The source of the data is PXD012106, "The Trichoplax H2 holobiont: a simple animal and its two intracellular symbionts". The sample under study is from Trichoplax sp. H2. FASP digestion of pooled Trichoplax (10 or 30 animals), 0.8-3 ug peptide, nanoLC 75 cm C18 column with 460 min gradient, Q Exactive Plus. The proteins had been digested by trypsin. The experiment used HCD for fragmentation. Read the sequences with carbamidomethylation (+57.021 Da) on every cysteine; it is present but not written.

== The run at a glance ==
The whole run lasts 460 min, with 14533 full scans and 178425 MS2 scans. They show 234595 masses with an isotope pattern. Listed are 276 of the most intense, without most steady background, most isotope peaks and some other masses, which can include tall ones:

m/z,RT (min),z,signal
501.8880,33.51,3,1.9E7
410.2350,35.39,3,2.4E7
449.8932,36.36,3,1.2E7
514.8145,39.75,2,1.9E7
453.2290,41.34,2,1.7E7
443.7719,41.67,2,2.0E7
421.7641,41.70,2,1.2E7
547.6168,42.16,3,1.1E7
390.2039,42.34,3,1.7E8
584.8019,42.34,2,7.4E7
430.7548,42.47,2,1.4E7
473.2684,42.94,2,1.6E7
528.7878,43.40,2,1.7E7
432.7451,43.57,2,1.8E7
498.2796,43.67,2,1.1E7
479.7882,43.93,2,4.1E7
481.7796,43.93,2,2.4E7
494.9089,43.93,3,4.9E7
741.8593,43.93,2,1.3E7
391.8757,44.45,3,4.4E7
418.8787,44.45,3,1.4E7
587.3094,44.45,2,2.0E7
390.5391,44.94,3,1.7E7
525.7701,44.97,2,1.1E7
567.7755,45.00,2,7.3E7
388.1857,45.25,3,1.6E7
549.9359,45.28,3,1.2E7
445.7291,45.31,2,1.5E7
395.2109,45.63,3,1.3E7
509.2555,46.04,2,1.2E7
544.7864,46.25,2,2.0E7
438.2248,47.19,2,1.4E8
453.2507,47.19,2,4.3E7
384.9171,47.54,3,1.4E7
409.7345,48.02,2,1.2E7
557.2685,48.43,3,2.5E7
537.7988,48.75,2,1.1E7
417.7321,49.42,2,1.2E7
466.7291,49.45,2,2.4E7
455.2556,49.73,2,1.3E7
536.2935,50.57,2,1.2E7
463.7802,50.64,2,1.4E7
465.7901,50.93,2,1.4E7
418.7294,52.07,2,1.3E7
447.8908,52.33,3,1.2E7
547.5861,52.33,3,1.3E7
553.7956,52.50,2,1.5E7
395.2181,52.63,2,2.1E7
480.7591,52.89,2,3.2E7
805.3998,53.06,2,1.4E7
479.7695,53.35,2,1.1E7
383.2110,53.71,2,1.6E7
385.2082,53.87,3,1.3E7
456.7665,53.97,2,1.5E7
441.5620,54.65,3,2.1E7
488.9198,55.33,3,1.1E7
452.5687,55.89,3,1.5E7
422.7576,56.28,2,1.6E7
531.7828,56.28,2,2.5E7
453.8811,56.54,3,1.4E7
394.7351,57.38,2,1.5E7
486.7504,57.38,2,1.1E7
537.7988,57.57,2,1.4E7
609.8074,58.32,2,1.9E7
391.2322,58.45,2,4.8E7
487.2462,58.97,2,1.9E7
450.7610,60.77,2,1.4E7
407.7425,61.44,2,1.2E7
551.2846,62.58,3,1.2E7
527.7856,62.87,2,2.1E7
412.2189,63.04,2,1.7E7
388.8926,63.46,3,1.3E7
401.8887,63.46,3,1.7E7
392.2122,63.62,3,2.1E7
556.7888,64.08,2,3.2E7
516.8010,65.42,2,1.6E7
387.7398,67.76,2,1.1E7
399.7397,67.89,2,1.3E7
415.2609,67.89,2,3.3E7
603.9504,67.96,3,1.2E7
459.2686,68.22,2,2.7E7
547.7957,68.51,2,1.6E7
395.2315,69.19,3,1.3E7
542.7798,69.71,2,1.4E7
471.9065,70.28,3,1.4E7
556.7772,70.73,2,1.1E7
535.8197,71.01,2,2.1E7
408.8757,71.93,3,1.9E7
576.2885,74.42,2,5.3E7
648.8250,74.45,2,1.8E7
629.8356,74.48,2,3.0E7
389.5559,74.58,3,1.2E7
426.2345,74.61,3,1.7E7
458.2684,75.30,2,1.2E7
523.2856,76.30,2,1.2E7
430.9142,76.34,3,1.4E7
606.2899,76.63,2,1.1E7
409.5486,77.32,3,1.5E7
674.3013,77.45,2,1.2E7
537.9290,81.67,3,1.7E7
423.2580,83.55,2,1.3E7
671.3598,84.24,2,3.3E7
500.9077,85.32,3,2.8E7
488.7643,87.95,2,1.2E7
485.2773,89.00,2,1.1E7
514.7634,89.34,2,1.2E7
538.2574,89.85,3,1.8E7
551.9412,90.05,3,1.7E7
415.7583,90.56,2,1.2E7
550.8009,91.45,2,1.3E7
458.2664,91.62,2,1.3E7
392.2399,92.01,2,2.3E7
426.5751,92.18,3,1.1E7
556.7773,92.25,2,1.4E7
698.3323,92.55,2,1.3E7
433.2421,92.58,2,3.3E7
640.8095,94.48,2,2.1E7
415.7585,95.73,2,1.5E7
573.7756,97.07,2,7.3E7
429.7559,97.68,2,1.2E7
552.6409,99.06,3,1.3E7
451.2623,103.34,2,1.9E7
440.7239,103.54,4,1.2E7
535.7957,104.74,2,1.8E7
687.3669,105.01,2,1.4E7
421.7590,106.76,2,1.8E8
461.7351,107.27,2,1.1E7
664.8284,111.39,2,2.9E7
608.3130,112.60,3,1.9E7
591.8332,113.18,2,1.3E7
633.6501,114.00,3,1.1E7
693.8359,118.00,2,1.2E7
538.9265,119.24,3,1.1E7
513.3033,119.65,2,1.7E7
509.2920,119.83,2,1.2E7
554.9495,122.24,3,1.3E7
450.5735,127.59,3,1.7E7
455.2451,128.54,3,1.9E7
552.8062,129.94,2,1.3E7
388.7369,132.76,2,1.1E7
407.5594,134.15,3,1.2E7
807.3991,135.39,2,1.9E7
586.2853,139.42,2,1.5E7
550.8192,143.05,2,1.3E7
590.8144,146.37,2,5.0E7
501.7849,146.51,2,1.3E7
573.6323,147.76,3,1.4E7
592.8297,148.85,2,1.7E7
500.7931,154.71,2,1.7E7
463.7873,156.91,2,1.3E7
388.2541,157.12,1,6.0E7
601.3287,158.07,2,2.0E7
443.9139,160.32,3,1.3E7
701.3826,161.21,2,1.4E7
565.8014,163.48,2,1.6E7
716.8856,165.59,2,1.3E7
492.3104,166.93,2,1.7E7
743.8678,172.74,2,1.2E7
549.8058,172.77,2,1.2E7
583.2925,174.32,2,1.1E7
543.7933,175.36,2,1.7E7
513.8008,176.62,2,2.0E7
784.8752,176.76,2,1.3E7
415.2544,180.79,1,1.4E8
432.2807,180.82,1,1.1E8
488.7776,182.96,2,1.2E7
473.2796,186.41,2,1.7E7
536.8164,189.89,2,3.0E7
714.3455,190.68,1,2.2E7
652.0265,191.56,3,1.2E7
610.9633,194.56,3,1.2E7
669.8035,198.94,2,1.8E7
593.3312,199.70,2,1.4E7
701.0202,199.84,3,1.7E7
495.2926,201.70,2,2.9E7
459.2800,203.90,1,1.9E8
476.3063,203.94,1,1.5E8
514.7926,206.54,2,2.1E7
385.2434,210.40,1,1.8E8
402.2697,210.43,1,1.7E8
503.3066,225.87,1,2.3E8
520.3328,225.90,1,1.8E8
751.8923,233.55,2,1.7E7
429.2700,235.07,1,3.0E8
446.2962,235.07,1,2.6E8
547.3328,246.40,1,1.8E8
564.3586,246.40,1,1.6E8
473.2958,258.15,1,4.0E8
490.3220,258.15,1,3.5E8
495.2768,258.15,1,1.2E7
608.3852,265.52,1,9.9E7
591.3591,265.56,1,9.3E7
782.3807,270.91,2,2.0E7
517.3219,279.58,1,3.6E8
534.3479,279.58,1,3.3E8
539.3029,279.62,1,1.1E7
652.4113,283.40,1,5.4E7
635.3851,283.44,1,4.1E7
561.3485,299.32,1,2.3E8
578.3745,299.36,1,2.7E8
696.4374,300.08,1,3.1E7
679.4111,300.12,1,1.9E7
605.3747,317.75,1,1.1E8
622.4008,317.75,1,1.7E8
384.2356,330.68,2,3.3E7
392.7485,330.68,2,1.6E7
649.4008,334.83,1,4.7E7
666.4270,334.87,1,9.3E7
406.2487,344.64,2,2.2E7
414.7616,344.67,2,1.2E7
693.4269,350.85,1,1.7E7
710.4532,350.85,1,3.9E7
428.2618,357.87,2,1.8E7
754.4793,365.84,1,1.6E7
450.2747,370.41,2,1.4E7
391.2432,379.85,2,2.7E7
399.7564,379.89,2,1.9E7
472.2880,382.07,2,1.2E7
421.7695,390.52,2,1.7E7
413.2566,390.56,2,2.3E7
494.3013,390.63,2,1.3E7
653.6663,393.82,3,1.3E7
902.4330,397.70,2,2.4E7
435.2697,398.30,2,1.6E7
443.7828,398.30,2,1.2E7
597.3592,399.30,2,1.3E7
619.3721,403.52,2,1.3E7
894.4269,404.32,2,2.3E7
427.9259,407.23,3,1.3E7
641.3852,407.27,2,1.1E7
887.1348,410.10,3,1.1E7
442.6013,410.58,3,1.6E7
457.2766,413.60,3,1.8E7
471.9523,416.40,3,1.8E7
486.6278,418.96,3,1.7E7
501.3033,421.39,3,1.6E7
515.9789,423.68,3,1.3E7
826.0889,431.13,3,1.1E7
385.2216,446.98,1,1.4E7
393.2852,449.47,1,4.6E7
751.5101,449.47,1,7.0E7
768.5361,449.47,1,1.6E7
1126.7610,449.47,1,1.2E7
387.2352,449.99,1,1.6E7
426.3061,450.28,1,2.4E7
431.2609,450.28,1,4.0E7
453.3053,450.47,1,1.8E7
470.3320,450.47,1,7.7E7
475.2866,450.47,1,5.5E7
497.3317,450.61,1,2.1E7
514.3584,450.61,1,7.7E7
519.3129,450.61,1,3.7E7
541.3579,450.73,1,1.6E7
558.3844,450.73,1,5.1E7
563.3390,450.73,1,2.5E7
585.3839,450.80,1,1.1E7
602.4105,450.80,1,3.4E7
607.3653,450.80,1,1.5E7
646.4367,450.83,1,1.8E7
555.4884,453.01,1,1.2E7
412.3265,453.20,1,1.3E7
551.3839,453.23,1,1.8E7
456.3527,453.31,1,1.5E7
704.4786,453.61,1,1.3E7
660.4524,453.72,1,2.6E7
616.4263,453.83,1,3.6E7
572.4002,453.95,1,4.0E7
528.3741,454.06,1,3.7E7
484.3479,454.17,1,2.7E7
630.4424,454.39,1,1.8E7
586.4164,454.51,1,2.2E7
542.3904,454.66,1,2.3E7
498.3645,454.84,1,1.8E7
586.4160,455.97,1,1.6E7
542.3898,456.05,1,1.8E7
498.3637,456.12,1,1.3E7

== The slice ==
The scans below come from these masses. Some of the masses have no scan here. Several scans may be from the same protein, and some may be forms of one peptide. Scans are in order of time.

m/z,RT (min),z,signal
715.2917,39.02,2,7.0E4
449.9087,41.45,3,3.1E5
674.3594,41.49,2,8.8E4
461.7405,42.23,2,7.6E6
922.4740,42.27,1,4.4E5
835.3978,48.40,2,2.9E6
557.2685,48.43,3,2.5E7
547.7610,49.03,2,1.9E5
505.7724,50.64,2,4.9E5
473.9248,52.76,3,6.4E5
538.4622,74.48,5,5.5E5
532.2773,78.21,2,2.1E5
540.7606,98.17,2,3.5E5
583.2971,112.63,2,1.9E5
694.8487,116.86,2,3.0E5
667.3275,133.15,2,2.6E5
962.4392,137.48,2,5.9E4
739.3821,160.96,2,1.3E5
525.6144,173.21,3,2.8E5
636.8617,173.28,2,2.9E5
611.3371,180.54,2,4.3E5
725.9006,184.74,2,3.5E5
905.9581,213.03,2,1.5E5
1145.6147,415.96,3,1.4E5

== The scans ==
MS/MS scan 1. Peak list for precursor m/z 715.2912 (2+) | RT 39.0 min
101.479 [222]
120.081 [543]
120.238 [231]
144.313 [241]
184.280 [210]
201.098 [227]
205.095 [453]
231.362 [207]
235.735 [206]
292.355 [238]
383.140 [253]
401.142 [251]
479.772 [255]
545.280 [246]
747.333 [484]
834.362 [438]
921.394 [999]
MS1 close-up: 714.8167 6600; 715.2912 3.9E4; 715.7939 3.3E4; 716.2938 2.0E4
Best candidate: FGGSCSSSDAQNGR, probability 90%
Protein: 5'-nucleotidase (TRIADDRAFT_57018, B3RX71, Trichoplax adhaerens)
Identified fragments: {"545.280": "y5+", "747.333": "y7+ +SD", "834.362": "y8+ +S", "921.394": "y9+ +S", "205.095": "b2+ +FG", "120.081": "immonium F"}

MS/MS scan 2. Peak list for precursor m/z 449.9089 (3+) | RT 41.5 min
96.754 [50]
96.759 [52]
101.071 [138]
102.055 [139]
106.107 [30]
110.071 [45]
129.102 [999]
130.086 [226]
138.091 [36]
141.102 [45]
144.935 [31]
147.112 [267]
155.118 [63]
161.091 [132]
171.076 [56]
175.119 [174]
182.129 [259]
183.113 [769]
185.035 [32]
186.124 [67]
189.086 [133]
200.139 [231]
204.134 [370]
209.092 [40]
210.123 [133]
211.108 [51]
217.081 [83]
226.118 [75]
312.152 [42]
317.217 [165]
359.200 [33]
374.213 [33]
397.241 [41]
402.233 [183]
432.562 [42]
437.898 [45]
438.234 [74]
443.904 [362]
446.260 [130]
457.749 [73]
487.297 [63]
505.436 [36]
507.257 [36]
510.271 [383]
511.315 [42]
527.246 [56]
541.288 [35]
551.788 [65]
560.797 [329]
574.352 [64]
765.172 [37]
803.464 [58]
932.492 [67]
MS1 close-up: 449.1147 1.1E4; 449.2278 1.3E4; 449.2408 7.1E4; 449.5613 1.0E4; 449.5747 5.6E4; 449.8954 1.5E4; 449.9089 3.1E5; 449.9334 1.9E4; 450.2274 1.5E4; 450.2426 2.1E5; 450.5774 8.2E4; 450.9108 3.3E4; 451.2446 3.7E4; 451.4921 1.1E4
Best candidate: QVTSETQKEIGK, probability 99%
Protein: 5'-nucleotidase (TRIADDRAFT_57018, B3RX71, Trichoplax adhaerens)
Identified fragments: {"147.112": "y1+ +K", "204.134": "y2+ +G", "317.217": "y3+ +I", "446.260": "y4+ +E", "574.352": "y5+ +K", "803.464": "y7+ +TQ", "402.233": "y7++", "932.492": "y8+ +E", "510.271": "y9++ +S", "560.797": "y10++ +T", "129.102": "y1-H2O+", "130.086": "y1-NH3+", "186.124": "y2-H2O+", "457.749": "y8-H2O++", "551.788": "y10-H2O++", "210.123": "b2-H2O+", "211.108": "b2-NH3+", "312.152": "b3-NH3+", "527.246": "b5-H2O+", "101.071": "a1+", "200.139": "a2+", "443.904": "p-H2O+++", "161.091": "internal TS-CO", "171.076": "internal TS-H2O", "189.086": "internal TS", "217.081": "internal SE", "102.055": "immonium E"}

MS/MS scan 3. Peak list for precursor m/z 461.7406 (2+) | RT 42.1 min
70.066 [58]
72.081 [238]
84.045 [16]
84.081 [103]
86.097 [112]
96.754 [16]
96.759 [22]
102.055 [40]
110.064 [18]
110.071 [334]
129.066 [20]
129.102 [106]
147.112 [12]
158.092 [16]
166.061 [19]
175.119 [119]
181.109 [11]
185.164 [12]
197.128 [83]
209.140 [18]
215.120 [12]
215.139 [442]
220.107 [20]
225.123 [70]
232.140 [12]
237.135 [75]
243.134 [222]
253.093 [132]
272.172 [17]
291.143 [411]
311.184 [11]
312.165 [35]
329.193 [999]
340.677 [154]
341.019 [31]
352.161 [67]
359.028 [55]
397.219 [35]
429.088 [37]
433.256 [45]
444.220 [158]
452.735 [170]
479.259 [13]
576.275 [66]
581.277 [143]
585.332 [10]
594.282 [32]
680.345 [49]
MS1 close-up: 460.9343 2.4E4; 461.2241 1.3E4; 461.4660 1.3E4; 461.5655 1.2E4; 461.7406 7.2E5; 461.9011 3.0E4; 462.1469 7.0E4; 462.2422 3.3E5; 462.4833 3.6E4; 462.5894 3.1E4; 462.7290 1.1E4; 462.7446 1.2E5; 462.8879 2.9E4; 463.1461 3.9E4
Best candidate: EIVHDPGR, probability 99%
Protein: Large ribosomal subunit protein uL2 (TRIADDRAFT_36990, B3RM23, Trichoplax adhaerens)
Identified fragments: {"175.119": "y1+ +R", "232.140": "y2+ +G", "329.193": "y3+ +P", "444.220": "y4+ +D", "581.277": "y5+ +H", "291.143": "y5++", "680.345": "y6+ +V", "340.677": "y6++", "397.219": "y7++ +I", "243.134": "b2+ +EI", "479.259": "b4+ +VH", "594.282": "b5+ +D", "158.092": "y1-NH3+", "311.184": "y3-H2O+", "312.165": "y3-NH3+", "225.123": "b2-H2O+", "576.275": "b5-H2O+", "102.055": "a1+", "215.139": "a2+", "452.735": "p-H2O++", "209.140": "internal VH-CO", "237.135": "internal VH", "253.093": "internal HD", "352.161": "internal VHD", "70.066": "immonium P", "72.081": "immonium V", "84.045": "immonium E-H2O", "86.097": "immonium L/I", "110.071": "immonium H"}

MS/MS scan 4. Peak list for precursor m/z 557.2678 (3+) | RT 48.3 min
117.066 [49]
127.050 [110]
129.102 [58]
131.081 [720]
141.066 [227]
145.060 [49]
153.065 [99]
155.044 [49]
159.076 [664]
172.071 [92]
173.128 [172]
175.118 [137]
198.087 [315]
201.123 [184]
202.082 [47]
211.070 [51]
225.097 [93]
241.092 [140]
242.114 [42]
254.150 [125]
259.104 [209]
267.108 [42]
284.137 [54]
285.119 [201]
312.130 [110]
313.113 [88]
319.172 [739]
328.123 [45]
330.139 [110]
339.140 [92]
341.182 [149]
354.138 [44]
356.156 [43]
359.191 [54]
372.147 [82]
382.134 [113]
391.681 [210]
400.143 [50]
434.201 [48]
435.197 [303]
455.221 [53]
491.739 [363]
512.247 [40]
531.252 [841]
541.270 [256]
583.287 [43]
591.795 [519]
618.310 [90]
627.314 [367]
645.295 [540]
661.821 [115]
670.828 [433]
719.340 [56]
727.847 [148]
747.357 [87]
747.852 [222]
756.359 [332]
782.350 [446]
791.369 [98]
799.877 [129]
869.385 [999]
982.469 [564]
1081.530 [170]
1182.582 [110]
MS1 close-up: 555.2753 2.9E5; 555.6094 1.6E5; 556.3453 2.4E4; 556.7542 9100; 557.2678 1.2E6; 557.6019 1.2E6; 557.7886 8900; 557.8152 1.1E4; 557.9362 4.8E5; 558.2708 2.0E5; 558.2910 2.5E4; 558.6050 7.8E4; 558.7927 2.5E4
Best candidate: ASGNSATVISHNPDSGR, probability 99%
Protein: Large ribosomal subunit protein uL2 (TRIADDRAFT_36990, B3RM23, Trichoplax adhaerens)
Identified fragments: {"175.118": "y1+ +R", "319.172": "y3+ +SG", "434.201": "y4+ +D", "531.252": "y5+ +P", "645.295": "y6+ +N", "782.350": "y7+ +H", "391.681": "y7++", "869.385": "y8+ +S", "435.197": "y8++", "982.469": "y9+ +I", "491.739": "y9++", "1081.530": "y10+ +V", "541.270": "y10++", "1182.582": "y11+ +T", "591.795": "y11++", "627.314": "y12++ +A", "670.828": "y13++ +S", "727.847": "y14++ +N", "756.359": "y15++ +G", "799.877": "y16++ +S", "159.076": "b2+ +AS", "330.139": "b4+ +GN", "583.287": "y11-NH3++", "618.310": "y12-H2O++", "661.821": "y13-H2O++", "719.340": "y14-NH3++", "747.357": "y15-H2O++", "747.852": "y15-NH3++", "791.369": "y16-NH3++", "141.066": "b2-H2O+", "198.087": "b3-H2O+", "312.130": "b4-H2O+", "313.113": "b4-NH3+", "400.143": "b5-NH3+", "131.081": "a2+", "117.066": "internal SG-CO", "127.050": "internal SG-H2O", "145.060": "internal SG", "172.071": "internal GN", "173.128": "internal TV-CO", "201.123": "internal TV", "202.082": "internal NS", "225.097": "internal SH", "241.092": "internal SGN-H2O", "259.104": "internal SGN", "339.140": "internal SHN", "359.191": "internal SATV"}

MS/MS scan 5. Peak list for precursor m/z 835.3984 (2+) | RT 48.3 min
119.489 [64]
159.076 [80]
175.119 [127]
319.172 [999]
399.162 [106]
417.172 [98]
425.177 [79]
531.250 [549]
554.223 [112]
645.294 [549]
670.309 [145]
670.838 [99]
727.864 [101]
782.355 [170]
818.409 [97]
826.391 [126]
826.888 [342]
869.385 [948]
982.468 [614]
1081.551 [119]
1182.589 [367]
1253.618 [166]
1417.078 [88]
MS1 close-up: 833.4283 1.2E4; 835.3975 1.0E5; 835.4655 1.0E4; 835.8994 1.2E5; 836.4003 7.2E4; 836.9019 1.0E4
The same neutral mass as scan 4, in a different charge state and at about the same time. The peaks in common include scan 4's y6+, y7+, y8+, y9+, y10+, y11+, y13++ and y14++.
Best candidate: ASGNSATVISHNPDSGR, probability 99%
Protein: Large ribosomal subunit protein uL2 (TRIADDRAFT_36990, B3RM23, Trichoplax adhaerens)
Identified fragments: {"175.119": "y1+ +R", "319.172": "y3+ +SG", "531.250": "y5+ +PD", "645.294": "y6+ +N", "782.355": "y7+ +H", "869.385": "y8+ +S", "982.468": "y9+ +I", "1081.551": "y10+ +V", "1182.589": "y11+ +T", "1253.618": "y12+ +A", "670.838": "y13++ +S", "727.864": "y14++ +N", "159.076": "b2+ +AS", "417.172": "b5+ +GNS", "399.162": "b5-H2O+", "670.309": "b8-H2O+", "826.391": "p-H2O++", "826.888": "p-NH3++"}

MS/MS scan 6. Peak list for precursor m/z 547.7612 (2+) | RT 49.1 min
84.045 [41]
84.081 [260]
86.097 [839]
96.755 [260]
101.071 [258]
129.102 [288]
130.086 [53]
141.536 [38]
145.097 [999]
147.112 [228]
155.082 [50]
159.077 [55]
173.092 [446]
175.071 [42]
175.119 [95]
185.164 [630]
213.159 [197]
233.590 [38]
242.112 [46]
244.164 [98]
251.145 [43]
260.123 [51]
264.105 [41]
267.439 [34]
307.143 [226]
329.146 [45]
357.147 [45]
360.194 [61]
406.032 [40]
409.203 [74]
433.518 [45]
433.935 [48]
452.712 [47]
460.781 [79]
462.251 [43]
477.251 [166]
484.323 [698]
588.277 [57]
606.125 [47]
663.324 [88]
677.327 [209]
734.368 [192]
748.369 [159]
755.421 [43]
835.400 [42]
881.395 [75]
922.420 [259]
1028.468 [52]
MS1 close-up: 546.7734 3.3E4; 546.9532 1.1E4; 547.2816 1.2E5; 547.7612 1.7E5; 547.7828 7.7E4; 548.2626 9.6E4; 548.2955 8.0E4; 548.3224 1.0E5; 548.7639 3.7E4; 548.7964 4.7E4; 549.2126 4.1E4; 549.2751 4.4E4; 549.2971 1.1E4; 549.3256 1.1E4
Best candidate: TASSAAEGLCK, probability 99%
Protein: Dynein axonemal heavy chain 12 (TRIADDRAFT_25541, B3RXX9, Trichoplax adhaerens)
Identified fragments: {"147.112": "y1+ +K", "307.143": "y2+ +C", "477.251": "y4+ +GL", "677.327": "y6+ +AE", "748.369": "y7+ +A", "835.400": "y8+ +S", "922.420": "y9+ +S", "173.092": "b2+ +TA", "260.123": "b3+ +S", "129.102": "y1-H2O+", "130.086": "y1-NH3+", "588.277": "y5-H2O+", "452.712": "y9-H2O++", "155.082": "b2-H2O+", "242.112": "b3-H2O+", "329.146": "b4-H2O+", "145.097": "a2+", "159.077": "internal AS", "175.071": "internal SS", "84.045": "immonium E-H2O", "84.081": "immonium K-NH3", "86.097": "immonium L/I"}

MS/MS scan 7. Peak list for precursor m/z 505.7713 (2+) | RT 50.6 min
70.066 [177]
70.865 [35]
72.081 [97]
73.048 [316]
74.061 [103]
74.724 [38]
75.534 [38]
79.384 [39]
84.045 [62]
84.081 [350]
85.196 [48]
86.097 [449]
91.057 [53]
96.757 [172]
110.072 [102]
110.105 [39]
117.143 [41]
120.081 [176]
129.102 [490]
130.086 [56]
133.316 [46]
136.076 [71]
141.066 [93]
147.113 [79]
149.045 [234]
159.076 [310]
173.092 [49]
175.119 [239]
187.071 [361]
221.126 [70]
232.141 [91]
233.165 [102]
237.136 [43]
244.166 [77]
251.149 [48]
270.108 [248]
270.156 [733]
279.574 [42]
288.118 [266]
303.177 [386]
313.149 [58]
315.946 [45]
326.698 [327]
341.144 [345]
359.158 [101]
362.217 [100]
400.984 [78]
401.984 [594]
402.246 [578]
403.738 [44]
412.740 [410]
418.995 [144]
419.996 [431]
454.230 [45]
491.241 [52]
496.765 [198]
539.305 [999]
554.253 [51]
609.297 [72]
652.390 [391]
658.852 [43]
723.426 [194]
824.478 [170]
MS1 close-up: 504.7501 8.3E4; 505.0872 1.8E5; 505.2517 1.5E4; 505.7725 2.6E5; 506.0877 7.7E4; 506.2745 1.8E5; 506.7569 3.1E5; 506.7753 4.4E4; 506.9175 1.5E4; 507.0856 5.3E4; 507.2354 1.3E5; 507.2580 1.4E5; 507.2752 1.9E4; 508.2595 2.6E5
Best candidate: no peptide assigned

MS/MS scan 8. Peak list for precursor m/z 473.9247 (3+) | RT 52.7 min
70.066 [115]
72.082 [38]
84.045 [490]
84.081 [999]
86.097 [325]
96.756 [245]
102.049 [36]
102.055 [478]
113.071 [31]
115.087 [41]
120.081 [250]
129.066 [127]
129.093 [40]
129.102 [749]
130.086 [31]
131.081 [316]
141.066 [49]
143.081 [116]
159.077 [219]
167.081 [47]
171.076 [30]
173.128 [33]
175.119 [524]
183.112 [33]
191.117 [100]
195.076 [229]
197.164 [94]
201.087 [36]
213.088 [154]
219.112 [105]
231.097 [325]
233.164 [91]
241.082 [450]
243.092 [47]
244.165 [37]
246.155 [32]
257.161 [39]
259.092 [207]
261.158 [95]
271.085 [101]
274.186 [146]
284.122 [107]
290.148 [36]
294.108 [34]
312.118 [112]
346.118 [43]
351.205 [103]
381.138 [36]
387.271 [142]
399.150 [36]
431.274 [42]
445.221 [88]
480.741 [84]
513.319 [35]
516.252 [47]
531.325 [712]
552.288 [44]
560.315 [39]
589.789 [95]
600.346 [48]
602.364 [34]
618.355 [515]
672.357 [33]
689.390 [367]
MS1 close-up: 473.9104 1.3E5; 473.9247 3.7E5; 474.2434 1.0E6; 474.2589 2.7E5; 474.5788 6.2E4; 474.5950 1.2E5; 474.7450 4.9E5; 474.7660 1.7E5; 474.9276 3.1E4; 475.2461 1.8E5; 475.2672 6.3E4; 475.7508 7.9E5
Best candidate: KLFAAAEEEQKR, probability 99%
Protein: Vesicle-fusing ATPase (TRIADDRAFT_22168, B3RRZ0, Trichoplax adhaerens)
Identified fragments: {"175.119": "y1+ +R", "431.274": "y3+ +QK", "560.315": "y4+ +E", "445.221": "y7++ +AEE", "480.741": "y8++ +A", "516.252": "y9++ +A", "589.789": "y10++ +F", "531.325": "b5+", "602.364": "b6+ +A", "513.319": "b5-H2O+", "257.161": "b5-H2O++", "290.148": "internal FAA", "84.045": "immonium E-H2O", "84.081": "immonium K-NH3", "86.097": "immonium L/I", "102.055": "immonium E", "120.081": "immonium F"}

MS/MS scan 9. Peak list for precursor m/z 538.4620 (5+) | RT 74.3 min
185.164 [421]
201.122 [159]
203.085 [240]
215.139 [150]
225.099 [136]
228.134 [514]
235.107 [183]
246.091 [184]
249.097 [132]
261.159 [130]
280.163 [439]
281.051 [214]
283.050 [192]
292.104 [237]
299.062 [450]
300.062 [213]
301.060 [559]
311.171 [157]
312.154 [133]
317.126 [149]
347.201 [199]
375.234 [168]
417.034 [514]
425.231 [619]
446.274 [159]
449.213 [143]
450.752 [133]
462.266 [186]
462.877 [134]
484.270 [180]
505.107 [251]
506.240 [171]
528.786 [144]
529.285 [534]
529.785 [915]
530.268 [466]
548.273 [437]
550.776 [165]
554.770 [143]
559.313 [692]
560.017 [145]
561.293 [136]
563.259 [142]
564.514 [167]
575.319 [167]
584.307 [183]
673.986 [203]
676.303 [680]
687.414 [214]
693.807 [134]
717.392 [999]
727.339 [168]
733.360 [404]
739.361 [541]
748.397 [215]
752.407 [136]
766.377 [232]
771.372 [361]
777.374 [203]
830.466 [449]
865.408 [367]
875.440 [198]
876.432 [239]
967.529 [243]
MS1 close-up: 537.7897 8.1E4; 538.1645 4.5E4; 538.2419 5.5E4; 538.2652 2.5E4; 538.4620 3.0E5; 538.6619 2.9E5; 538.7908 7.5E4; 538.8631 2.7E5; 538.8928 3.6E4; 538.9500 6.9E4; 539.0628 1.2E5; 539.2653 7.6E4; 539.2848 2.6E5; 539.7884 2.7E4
Best candidate: GVAM[Oxidation]NPVDHPHGGGNHQHIGTPSTVR, probability 90%
Protein: Large ribosomal subunit protein uL2 (TRIADDRAFT_36990, B3RM23, Trichoplax adhaerens)
Identified fragments: {"375.234": "y3+ +TVR", "462.266": "y4+ +S", "559.313": "y5+ +P", "280.163": "y5++", "717.392": "y7+ +GT", "830.466": "y8+ +I", "967.529": "y9+ +H", "484.270": "y9++", "876.432": "y17++", "228.134": "b3+ +GVA", "311.171": "b4-CH4SO+", "312.154": "internal PVD", "449.213": "internal PVDH"}

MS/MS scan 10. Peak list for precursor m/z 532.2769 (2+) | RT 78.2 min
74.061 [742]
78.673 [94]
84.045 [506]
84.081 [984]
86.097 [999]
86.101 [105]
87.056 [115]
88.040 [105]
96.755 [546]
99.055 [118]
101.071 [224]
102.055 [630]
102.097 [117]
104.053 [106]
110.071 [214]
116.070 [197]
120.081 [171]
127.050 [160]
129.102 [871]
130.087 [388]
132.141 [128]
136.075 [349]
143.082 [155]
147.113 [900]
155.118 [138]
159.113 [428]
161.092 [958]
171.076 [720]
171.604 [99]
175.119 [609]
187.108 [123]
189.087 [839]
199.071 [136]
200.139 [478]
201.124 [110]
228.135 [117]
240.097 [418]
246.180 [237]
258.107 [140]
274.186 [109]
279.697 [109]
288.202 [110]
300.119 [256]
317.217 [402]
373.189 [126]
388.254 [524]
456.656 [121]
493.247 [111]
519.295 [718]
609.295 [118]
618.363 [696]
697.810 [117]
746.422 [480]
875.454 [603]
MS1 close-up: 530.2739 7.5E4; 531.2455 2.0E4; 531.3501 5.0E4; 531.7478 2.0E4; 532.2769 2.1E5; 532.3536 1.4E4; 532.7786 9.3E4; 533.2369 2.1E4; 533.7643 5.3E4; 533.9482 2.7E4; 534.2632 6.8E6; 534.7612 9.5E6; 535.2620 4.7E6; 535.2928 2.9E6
Best candidate: TSEQVMAAVK, probability 99%
Protein: Vesicle-fusing ATPase (TRIADDRAFT_22168, B3RRZ0, Trichoplax adhaerens)
Identified fragments: {"147.113": "y1+ +K", "246.180": "y2+ +V", "317.217": "y3+ +A", "388.254": "y4+ +A", "519.295": "y5+ +M", "618.363": "y6+ +V", "746.422": "y7+ +Q", "189.087": "b2+ +TS", "129.102": "y1-H2O+", "130.087": "y1-NH3+", "171.076": "b2-H2O+", "300.119": "b3-H2O+", "74.061": "a1+", "161.092": "a2+", "143.082": "internal AA", "200.139": "internal QV-CO", "228.135": "internal QV", "240.097": "internal EQ-H2O", "258.107": "internal EQ", "373.189": "internal VMAA", "84.045": "immonium E-H2O", "84.081": "immonium K-NH3", "101.071": "immonium Q", "102.055": "immonium E", "104.053": "immonium M"}

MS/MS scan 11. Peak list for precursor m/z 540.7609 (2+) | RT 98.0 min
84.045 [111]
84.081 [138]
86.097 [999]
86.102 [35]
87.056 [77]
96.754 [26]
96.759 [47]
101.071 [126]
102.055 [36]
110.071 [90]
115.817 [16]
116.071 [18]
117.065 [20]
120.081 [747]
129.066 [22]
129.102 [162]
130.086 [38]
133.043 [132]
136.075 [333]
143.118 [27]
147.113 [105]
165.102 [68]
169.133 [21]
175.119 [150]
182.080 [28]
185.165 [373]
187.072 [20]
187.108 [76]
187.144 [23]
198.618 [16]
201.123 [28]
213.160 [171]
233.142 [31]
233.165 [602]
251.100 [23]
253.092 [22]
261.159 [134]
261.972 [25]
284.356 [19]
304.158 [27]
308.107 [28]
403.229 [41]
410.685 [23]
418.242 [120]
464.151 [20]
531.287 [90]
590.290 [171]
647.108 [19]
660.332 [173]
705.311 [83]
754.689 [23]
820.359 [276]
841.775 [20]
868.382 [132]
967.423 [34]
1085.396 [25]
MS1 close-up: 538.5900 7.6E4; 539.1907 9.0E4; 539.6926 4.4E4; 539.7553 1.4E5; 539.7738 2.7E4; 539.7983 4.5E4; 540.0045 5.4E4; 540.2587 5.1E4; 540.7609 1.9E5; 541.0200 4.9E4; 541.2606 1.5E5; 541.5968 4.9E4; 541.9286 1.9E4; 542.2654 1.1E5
Best candidate: LFCEQVER, probability 99%
Protein: Vesicle-fusing ATPase (TRIADDRAFT_22168, B3RRZ0, Trichoplax adhaerens)
Identified fragments: {"175.119": "y1+ +R", "304.158": "y2+ +E", "403.229": "y3+ +V", "531.287": "y4+ +Q", "660.332": "y5+ +E", "820.359": "y6+ +C", "410.685": "y6++", "967.423": "y7+ +F", "261.159": "b2+ +LF", "233.165": "a2+", "308.107": "internal FC", "84.045": "immonium E-H2O", "86.097": "immonium L/I", "101.071": "immonium Q", "102.055": "immonium E", "120.081": "immonium F", "133.043": "immonium C(cam)"}

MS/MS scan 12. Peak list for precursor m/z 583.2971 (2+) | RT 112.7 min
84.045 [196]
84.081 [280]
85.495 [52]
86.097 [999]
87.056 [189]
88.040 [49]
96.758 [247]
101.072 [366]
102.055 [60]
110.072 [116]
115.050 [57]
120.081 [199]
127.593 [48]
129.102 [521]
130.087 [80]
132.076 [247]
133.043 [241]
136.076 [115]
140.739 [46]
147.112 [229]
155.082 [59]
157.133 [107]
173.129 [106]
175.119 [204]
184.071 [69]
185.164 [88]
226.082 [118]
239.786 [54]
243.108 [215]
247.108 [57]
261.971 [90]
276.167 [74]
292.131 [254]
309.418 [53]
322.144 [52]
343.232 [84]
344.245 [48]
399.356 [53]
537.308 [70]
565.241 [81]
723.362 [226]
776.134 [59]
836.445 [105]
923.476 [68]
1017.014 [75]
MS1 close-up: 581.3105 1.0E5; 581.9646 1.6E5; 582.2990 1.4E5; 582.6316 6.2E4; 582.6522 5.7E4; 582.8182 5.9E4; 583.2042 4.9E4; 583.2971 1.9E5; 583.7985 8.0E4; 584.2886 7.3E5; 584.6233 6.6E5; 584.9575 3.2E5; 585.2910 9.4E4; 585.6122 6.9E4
Best candidate: NQSLADYNLK, probability 99%
Protein: VPS37 C-terminal domain-containing protein (TRIADDRAFT_59135, B3S4M0, Trichoplax adhaerens)
Identified fragments: {"147.112": "y1+ +K", "537.308": "y4+ +YNL", "723.362": "y6+ +AD", "836.445": "y7+ +L", "923.476": "y8+ +S", "243.108": "b2+ +NQ", "129.102": "y1-H2O+", "130.087": "y1-NH3+", "226.082": "b2-NH3+", "87.056": "a1+", "84.045": "immonium Q-NH3", "84.081": "immonium K-NH3", "86.097": "immonium L/I", "88.040": "immonium D", "101.072": "immonium Q", "136.076": "immonium Y"}

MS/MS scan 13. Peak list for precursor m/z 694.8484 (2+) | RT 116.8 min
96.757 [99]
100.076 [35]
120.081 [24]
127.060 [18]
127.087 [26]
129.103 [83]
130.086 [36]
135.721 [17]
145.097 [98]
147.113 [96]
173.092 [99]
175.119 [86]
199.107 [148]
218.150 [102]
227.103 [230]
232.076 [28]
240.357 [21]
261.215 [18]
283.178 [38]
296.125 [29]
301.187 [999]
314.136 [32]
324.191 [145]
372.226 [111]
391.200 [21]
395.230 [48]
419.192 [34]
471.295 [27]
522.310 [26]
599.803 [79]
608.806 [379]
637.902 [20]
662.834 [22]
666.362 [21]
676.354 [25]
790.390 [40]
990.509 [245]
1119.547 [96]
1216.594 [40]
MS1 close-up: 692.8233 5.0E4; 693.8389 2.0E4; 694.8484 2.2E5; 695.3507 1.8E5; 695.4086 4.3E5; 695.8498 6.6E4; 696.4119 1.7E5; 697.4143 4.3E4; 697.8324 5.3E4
Best candidate: ATPESLNTDEIAK, probability 99%
Protein: Vesicle-fusing ATPase (TRIADDRAFT_22168, B3RRZ0, Trichoplax adhaerens)
Identified fragments: {"147.113": "y1+ +K", "218.150": "y2+ +A", "676.354": "y6+", "790.390": "y7+ +N", "990.509": "y9+ +SL", "1119.547": "y10+ +E", "1216.594": "y11+ +P", "608.806": "y11++", "173.092": "b2+ +AT", "129.103": "y1-H2O+", "130.086": "y1-NH3+", "599.803": "y11-H2O++", "145.097": "a2+", "296.125": "internal PES-H2O", "314.136": "internal PES"}

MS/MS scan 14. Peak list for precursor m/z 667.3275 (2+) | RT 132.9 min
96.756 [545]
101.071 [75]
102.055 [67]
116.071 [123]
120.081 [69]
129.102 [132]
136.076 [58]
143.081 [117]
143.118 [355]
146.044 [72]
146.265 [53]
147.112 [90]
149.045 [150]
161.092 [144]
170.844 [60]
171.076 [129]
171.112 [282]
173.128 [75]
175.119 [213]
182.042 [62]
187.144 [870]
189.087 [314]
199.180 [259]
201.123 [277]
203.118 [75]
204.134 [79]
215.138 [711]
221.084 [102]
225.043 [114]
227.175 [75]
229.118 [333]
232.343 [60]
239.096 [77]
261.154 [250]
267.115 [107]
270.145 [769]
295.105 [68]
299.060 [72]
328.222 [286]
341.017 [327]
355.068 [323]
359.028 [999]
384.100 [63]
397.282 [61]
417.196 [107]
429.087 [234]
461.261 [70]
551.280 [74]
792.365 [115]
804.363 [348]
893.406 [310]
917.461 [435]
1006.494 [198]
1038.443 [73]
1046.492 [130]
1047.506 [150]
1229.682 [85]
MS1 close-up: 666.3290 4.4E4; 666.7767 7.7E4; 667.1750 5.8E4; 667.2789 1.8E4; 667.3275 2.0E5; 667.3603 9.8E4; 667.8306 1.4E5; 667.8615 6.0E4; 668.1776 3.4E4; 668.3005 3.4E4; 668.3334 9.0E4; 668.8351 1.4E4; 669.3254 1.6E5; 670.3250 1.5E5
Best candidate: STVEIDEDALNK, probability 99%
Protein: Vesicle-fusing ATPase (TRIADDRAFT_22168, B3RRZ0, Trichoplax adhaerens)
Identified fragments: {"147.112": "y1+ +K", "261.154": "y2+ +N", "804.363": "y7+", "917.461": "y8+ +I", "1046.492": "y9+ +E", "189.087": "b2+ +ST", "417.196": "b4+ +VE", "129.102": "y1-H2O+", "171.076": "b2-H2O+", "270.145": "b3-H2O+", "161.092": "a2+", "102.055": "immonium E"}

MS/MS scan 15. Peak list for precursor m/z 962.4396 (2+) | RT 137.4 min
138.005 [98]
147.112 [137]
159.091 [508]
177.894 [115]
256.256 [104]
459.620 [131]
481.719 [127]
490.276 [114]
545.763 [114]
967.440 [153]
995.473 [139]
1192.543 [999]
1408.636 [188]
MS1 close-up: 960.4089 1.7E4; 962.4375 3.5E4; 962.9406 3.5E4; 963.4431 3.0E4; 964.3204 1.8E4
Best candidate: VGWSSSQPQGYGEEEGVK, probability 60%
Protein: Immediate early response 3-interacting protein 1 (TRIADDRAFT_54645, B3RSL6, Trichoplax adhaerens), if the peptide is right
Identified fragments: {"147.112": "y1+ +K", "967.440": "y9+", "1192.543": "y11+ +PQ", "159.091": "immonium W"}

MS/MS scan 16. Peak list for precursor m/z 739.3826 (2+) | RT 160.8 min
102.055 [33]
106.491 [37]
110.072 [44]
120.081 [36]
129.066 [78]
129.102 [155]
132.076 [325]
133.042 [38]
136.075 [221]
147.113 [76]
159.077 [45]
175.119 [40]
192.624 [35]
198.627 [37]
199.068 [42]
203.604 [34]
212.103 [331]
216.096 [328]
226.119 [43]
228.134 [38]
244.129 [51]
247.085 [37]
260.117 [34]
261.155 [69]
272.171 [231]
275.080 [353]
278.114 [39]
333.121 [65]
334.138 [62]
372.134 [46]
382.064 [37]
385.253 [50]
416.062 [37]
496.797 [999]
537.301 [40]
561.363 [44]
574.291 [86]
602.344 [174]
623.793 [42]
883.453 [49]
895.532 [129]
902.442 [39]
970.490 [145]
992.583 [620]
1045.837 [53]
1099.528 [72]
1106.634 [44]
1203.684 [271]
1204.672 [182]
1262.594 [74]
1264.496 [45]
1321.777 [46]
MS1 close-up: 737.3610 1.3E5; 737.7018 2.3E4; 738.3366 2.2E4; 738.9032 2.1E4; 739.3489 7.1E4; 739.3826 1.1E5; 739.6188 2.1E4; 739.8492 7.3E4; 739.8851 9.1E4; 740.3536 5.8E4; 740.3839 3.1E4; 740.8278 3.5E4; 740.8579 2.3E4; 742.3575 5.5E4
Best candidate: NCPNPPSNVLIPR, probability 99%
Protein: FZ domain-containing protein (TRIADDRAFT_57633, B3S001, Trichoplax adhaerens)
Identified fragments: {"175.119": "y1+ +R", "272.171": "y2+ +P", "385.253": "y3+ +I", "895.532": "y8+", "992.583": "y9+ +P", "496.797": "y9++", "1106.634": "y10+ +N", "1203.684": "y11+ +P", "602.344": "y11++", "275.080": "b2+ +NC", "372.134": "b3+ +P", "247.085": "a2+", "212.103": "internal PN", "133.042": "immonium C(cam)"}

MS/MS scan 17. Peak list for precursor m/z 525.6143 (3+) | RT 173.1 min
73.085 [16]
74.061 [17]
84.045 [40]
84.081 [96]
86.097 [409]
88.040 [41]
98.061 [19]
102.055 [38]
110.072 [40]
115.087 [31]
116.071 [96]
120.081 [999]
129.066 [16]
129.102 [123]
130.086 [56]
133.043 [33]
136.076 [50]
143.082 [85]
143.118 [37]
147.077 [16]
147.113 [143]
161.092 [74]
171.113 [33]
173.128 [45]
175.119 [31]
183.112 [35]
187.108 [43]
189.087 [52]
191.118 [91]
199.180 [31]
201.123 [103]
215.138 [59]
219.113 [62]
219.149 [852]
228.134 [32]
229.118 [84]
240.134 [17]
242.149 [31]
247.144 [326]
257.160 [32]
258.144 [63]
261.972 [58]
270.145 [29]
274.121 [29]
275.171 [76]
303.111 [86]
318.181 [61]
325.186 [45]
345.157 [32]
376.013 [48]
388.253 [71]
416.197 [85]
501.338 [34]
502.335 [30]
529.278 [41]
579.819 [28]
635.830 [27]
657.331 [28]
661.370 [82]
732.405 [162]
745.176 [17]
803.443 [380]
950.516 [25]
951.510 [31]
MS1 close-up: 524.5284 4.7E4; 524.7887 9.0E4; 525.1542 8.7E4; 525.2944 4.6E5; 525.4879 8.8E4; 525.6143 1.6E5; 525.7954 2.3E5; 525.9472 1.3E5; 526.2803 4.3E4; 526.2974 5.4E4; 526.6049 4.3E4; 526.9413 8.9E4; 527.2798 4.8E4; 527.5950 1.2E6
Relative to scan 14, the neutral mass is about 241.18 Da heavier. The peaks in common include scan 14's b2+ and y1+. Shifted by that mass: scan 14's y2+ to 502.335 (y4+ here).
Best candidate: STVEIDEDALNKLK, probability 90%
Protein: Vesicle-fusing ATPase (TRIADDRAFT_22168, B3RRZ0, Trichoplax adhaerens)
Identified fragments: {"147.113": "y1+ +K", "74.061": "y1++", "502.335": "y4+ +NKL", "579.819": "y10++", "189.087": "b2+ +ST", "129.102": "y1-H2O+", "130.086": "y1-NH3+", "635.830": "y11-NH3++", "270.145": "b3-H2O+", "161.092": "a2+", "84.045": "immonium E-H2O", "84.081": "immonium K-NH3", "86.097": "immonium L/I", "88.040": "immonium D", "102.055": "immonium E"}
Another precursor seems to contribute: VFAACLLQK (2+), giving b2+ 247.144, y2+ 275.171, b3+ 318.181, y3+ 388.253, y4+ 501.338, y5+ 661.370, y6+ 732.405, y7+ 803.443, y8+ 950.516

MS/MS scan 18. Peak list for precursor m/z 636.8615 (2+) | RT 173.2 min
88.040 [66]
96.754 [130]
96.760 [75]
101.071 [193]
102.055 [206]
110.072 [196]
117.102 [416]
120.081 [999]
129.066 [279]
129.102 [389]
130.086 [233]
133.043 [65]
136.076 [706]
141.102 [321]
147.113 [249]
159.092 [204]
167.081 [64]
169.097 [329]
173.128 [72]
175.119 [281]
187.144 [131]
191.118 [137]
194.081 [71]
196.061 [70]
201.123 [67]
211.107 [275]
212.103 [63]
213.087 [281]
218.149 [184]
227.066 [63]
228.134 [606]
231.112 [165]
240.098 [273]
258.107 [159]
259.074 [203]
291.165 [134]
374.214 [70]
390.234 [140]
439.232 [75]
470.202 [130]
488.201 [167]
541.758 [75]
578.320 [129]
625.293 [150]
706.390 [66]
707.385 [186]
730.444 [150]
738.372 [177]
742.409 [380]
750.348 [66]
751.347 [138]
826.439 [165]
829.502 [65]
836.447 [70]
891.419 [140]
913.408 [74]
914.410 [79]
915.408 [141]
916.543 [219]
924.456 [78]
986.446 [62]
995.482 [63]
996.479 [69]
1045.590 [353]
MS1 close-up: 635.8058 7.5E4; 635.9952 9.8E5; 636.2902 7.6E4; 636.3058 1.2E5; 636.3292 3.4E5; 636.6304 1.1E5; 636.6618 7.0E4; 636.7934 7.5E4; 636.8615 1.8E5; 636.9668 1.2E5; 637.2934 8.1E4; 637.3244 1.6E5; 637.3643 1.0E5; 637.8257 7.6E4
Best candidate: VQESVINLVGSK, probability 99%
Protein: Vesicle-fusing ATPase (TRIADDRAFT_22168, B3RRZ0, Trichoplax adhaerens)
Identified fragments: {"147.113": "y1+ +K", "291.165": "y3+ +GS", "390.234": "y4+ +V", "730.444": "y7+ +INL", "916.543": "y9+ +SV", "1045.590": "y10+ +E", "228.134": "b2+ +VQ", "129.102": "y1-H2O+", "130.086": "y1-NH3+", "578.320": "y11-H2O++", "211.107": "b2-NH3+", "101.071": "immonium Q", "102.055": "immonium E"}

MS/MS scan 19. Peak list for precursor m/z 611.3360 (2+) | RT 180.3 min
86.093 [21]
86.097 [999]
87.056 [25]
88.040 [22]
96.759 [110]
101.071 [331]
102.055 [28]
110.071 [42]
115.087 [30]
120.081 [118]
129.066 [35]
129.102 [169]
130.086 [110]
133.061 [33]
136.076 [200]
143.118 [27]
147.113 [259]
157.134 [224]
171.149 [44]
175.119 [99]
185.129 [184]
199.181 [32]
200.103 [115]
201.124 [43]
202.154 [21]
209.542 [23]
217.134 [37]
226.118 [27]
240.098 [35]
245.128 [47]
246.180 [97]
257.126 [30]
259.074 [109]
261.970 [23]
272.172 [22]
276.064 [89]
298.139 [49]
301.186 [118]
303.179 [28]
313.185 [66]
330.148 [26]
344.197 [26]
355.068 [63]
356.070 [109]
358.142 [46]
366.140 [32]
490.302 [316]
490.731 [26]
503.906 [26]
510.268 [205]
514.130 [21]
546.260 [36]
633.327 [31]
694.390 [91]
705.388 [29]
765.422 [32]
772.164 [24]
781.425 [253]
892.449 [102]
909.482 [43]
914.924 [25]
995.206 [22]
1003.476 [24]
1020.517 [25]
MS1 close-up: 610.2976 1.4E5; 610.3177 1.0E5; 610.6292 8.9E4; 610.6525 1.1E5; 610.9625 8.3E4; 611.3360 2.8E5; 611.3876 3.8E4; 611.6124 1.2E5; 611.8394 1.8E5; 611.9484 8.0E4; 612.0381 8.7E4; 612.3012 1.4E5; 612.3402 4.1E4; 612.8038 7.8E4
Best candidate: IAQQSGFPFVK, probability 99%
Protein: Vesicle-fusing ATPase (TRIADDRAFT_22168, B3RRZ0, Trichoplax adhaerens)
Identified fragments: {"147.113": "y1+ +K", "246.180": "y2+ +V", "490.302": "y4+ +PF", "694.390": "y6+ +GF", "781.425": "y7+ +S", "909.482": "y8+ +Q", "185.129": "b2+ +IA", "313.185": "b3+ +Q", "129.102": "y1-H2O+", "130.086": "y1-NH3+", "892.449": "y8-NH3+", "1020.517": "y9-NH3+", "510.268": "b5-H2O+", "157.134": "a2+", "200.103": "internal AQ", "217.134": "internal FP-CO", "245.128": "internal FP", "257.126": "internal QQ", "344.197": "internal PFV", "86.097": "immonium L/I", "101.071": "immonium Q", "120.081": "immonium F"}

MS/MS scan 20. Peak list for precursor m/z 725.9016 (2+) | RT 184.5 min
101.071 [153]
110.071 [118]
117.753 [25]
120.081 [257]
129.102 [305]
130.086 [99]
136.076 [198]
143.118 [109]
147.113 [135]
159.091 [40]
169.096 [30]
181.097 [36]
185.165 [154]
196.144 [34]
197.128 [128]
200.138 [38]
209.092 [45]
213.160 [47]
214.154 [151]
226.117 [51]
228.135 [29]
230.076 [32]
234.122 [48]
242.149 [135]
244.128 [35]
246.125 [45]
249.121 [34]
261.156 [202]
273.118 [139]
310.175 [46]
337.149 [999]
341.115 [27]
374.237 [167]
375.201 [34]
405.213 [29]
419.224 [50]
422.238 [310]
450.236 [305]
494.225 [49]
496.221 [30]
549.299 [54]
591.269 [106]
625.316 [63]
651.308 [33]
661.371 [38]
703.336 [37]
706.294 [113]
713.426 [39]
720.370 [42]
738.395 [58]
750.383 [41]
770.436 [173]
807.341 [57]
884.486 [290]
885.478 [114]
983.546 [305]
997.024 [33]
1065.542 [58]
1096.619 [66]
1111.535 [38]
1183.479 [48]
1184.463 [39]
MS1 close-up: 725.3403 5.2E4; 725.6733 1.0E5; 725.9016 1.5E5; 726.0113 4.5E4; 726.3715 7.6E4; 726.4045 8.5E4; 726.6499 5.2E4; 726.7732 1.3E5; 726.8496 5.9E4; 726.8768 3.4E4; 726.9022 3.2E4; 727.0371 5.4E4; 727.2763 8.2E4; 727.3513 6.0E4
Best candidate: EPQIVNGPEILNK, probability 99%
Protein: Vesicle-fusing ATPase (TRIADDRAFT_22168, B3RRZ0, Trichoplax adhaerens)
Identified fragments: {"147.113": "y1+ +K", "261.156": "y2+ +N", "374.237": "y3+ +L", "713.426": "y6+ +PEI", "770.436": "y7+ +G", "884.486": "y8+ +N", "983.546": "y9+ +V", "1096.619": "y10+ +I", "661.371": "y12++ +PQ", "129.102": "y1-H2O+", "130.086": "y1-NH3+", "244.128": "y2-NH3+", "209.092": "b2-H2O+", "337.149": "b3-H2O+", "450.236": "b4-H2O+", "549.299": "b5-H2O+", "720.370": "b7-H2O+", "185.165": "internal IV-CO", "200.138": "internal LN-CO", "213.160": "internal IV", "214.154": "internal QI-CO", "226.117": "internal PQ", "228.135": "internal LN", "242.149": "internal QI", "101.071": "immonium Q"}

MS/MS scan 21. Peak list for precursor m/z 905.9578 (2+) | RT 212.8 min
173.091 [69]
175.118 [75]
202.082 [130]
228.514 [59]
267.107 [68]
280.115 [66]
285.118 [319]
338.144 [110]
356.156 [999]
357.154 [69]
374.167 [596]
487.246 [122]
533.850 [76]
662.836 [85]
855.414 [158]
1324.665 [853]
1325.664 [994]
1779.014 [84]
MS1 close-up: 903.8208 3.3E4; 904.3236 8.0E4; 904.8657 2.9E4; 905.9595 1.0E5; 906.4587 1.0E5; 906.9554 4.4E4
Best candidate: NSTAIPTGTIGFNYAQR, probability 90%
Protein: Vesicle-fusing ATPase (TRIADDRAFT_22168, B3RRZ0, Trichoplax adhaerens)
Identified fragments: {"175.118": "y1+ +R", "855.414": "y7+", "1324.665": "y12+", "662.836": "y12++", "202.082": "b2+ +NS", "374.167": "b4+ +TA", "487.246": "b5+ +I", "285.118": "b3-H2O+", "356.156": "b4-H2O+", "173.091": "internal TA", "1325.664": "y12+ 13C"}

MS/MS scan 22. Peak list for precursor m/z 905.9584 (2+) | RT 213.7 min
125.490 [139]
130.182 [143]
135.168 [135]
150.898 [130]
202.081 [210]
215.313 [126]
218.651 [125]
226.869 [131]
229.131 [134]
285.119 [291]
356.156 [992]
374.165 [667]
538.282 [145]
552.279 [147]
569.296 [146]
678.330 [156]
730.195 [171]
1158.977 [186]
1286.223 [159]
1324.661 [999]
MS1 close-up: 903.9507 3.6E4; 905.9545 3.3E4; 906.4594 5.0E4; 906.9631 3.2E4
Same precursor as scan 21. Shared peaks include that scan's b2+, b4+ and y12+.
Best candidate: NSTAIPTGTIGFNYAQR, probability 60%
Protein: Vesicle-fusing ATPase (TRIADDRAFT_22168, B3RRZ0, Trichoplax adhaerens), if the peptide is right
Identified fragments: {"1324.661": "y12+", "202.081": "b2+ +NS", "374.165": "b4+ +TA", "285.119": "b3-H2O+", "356.156": "b4-H2O+"}

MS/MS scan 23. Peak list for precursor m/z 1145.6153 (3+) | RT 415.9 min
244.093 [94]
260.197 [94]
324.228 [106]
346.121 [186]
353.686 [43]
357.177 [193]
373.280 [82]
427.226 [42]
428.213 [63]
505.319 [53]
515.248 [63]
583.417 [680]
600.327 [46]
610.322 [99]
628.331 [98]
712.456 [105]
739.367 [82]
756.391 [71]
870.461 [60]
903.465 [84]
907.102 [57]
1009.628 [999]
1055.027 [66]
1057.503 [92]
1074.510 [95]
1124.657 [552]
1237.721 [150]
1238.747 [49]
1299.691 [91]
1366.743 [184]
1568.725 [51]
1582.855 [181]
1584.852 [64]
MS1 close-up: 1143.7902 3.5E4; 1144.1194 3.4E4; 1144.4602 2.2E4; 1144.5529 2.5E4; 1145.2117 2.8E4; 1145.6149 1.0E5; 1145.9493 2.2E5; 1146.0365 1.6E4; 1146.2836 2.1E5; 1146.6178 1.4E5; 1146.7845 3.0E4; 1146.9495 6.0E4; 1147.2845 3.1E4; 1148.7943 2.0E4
Best candidate: ALENSIQFGNPVLLENISEEIDPSLEPILLK, probability 90%
Protein: Dynein axonemal heavy chain 12 (TRIADDRAFT_25541, B3RXX9, Trichoplax adhaerens)
Identified fragments: {"260.197": "y2+ +LK", "373.280": "y3+ +L", "583.417": "y5+ +PI", "712.456": "y6+ +E", "1009.628": "y9+ +PSL", "505.319": "y9++", "1124.657": "y10+ +D", "1582.855": "y14+", "428.213": "b4+", "515.248": "b5+ +S", "628.331": "b6+ +I", "756.391": "b7+ +Q", "903.465": "b8+ +F", "1074.510": "b10+ +GN", "610.322": "b6-H2O+", "739.367": "b7-NH3+", "1057.503": "b10-NH3+", "244.093": "internal EN", "324.228": "internal PIL", "346.121": "internal SEE", "357.177": "internal LEN"}

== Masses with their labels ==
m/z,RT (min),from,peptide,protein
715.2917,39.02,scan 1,FGGSCSSSDAQNGR,5'-nucleotidase (B3RX71)
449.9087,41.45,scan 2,QVTSETQKEIGK,5'-nucleotidase (B3RX71)
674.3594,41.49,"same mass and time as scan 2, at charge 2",QVTSETQKEIGK,5'-nucleotidase (B3RX71)
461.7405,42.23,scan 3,EIVHDPGR,Large ribosomal subunit protein uL2 (B3RM23)
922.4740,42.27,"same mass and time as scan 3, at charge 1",EIVHDPGR,Large ribosomal subunit protein uL2 (B3RM23)
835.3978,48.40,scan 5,ASGNSATVISHNPDSGR,Large ribosomal subunit protein uL2 (B3RM23)
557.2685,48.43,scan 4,ASGNSATVISHNPDSGR,Large ribosomal subunit protein uL2 (B3RM23)
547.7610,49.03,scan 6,TASSAAEGLCK,Dynein axonemal heavy chain 12 (B3RXX9)
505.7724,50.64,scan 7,no label,-
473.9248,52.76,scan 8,KLFAAAEEEQKR,Vesicle-fusing ATPase (B3RRZ0)
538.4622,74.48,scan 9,GVAM[Oxidation]NPVDHPHGGGNHQHIGTPSTVR,Large ribosomal subunit protein uL2 (B3RM23)
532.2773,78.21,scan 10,TSEQVMAAVK,Vesicle-fusing ATPase (B3RRZ0)
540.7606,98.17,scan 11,LFCEQVER,Vesicle-fusing ATPase (B3RRZ0)
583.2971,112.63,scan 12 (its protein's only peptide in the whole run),NQSLADYNLK,VPS37 C-terminal domain-containing protein (B3S4M0) (rests on one peptide)
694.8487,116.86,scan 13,ATPESLNTDEIAK,Vesicle-fusing ATPase (B3RRZ0)
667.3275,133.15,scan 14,STVEIDEDALNK,Vesicle-fusing ATPase (B3RRZ0)
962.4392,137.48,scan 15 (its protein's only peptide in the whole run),VGWSSSQPQGYGEEEGVK (uncertain),"Immediate early response 3-interacting protein 1 (B3RSL6), if the peptide is right (rests on one peptide)"
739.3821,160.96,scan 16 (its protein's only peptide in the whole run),NCPNPPSNVLIPR,FZ domain-containing protein (B3S001) (rests on one peptide)
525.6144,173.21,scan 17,STVEIDEDALNKLK,Vesicle-fusing ATPase (B3RRZ0)
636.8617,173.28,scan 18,VQESVINLVGSK,Vesicle-fusing ATPase (B3RRZ0)
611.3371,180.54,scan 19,IAQQSGFPFVK,Vesicle-fusing ATPase (B3RRZ0)
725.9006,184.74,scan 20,EPQIVNGPEILNK,Vesicle-fusing ATPase (B3RRZ0)
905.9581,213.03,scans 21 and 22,NSTAIPTGTIGFNYAQR,Vesicle-fusing ATPase (B3RRZ0)
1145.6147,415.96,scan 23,ALENSIQFGNPVLLENISEEIDPSLEPILLK,Dynein axonemal heavy chain 12 (B3RXX9)

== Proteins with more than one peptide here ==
- Scans 1 and 2: 2 peptides of 5'-nucleotidase (TRIADDRAFT_57018, B3RX71, Trichoplax adhaerens). These scans cover residues 46-59 and 332-343 of its 598 residues.
- Scans 3, 4, 5 and 9: 3 peptides of Large ribosomal subunit protein uL2 (TRIADDRAFT_36990, B3RM23, Trichoplax adhaerens). These scans cover residues 47-54, 129-145 and 201-226 of its 256 residues.
- Scans 6 and 23: 2 peptides of Dynein axonemal heavy chain 12 (TRIADDRAFT_25541, B3RXX9, Trichoplax adhaerens). These scans cover residues 2618-2628 and 2856-2886 of its 3863 residues.
- Scans 8, 10, 11, 13, 14, 17, 18, 19, 20 and 21: 10 peptides of Vesicle-fusing ATPase (TRIADDRAFT_22168, B3RRZ0, Trichoplax adhaerens). These scans cover residues 50-66, 105-117, 189-200, 283-295, 306-317, 463-476, 527-534, 560-570 and 675-684 of its 693 residues. Scan 22 may belong here too.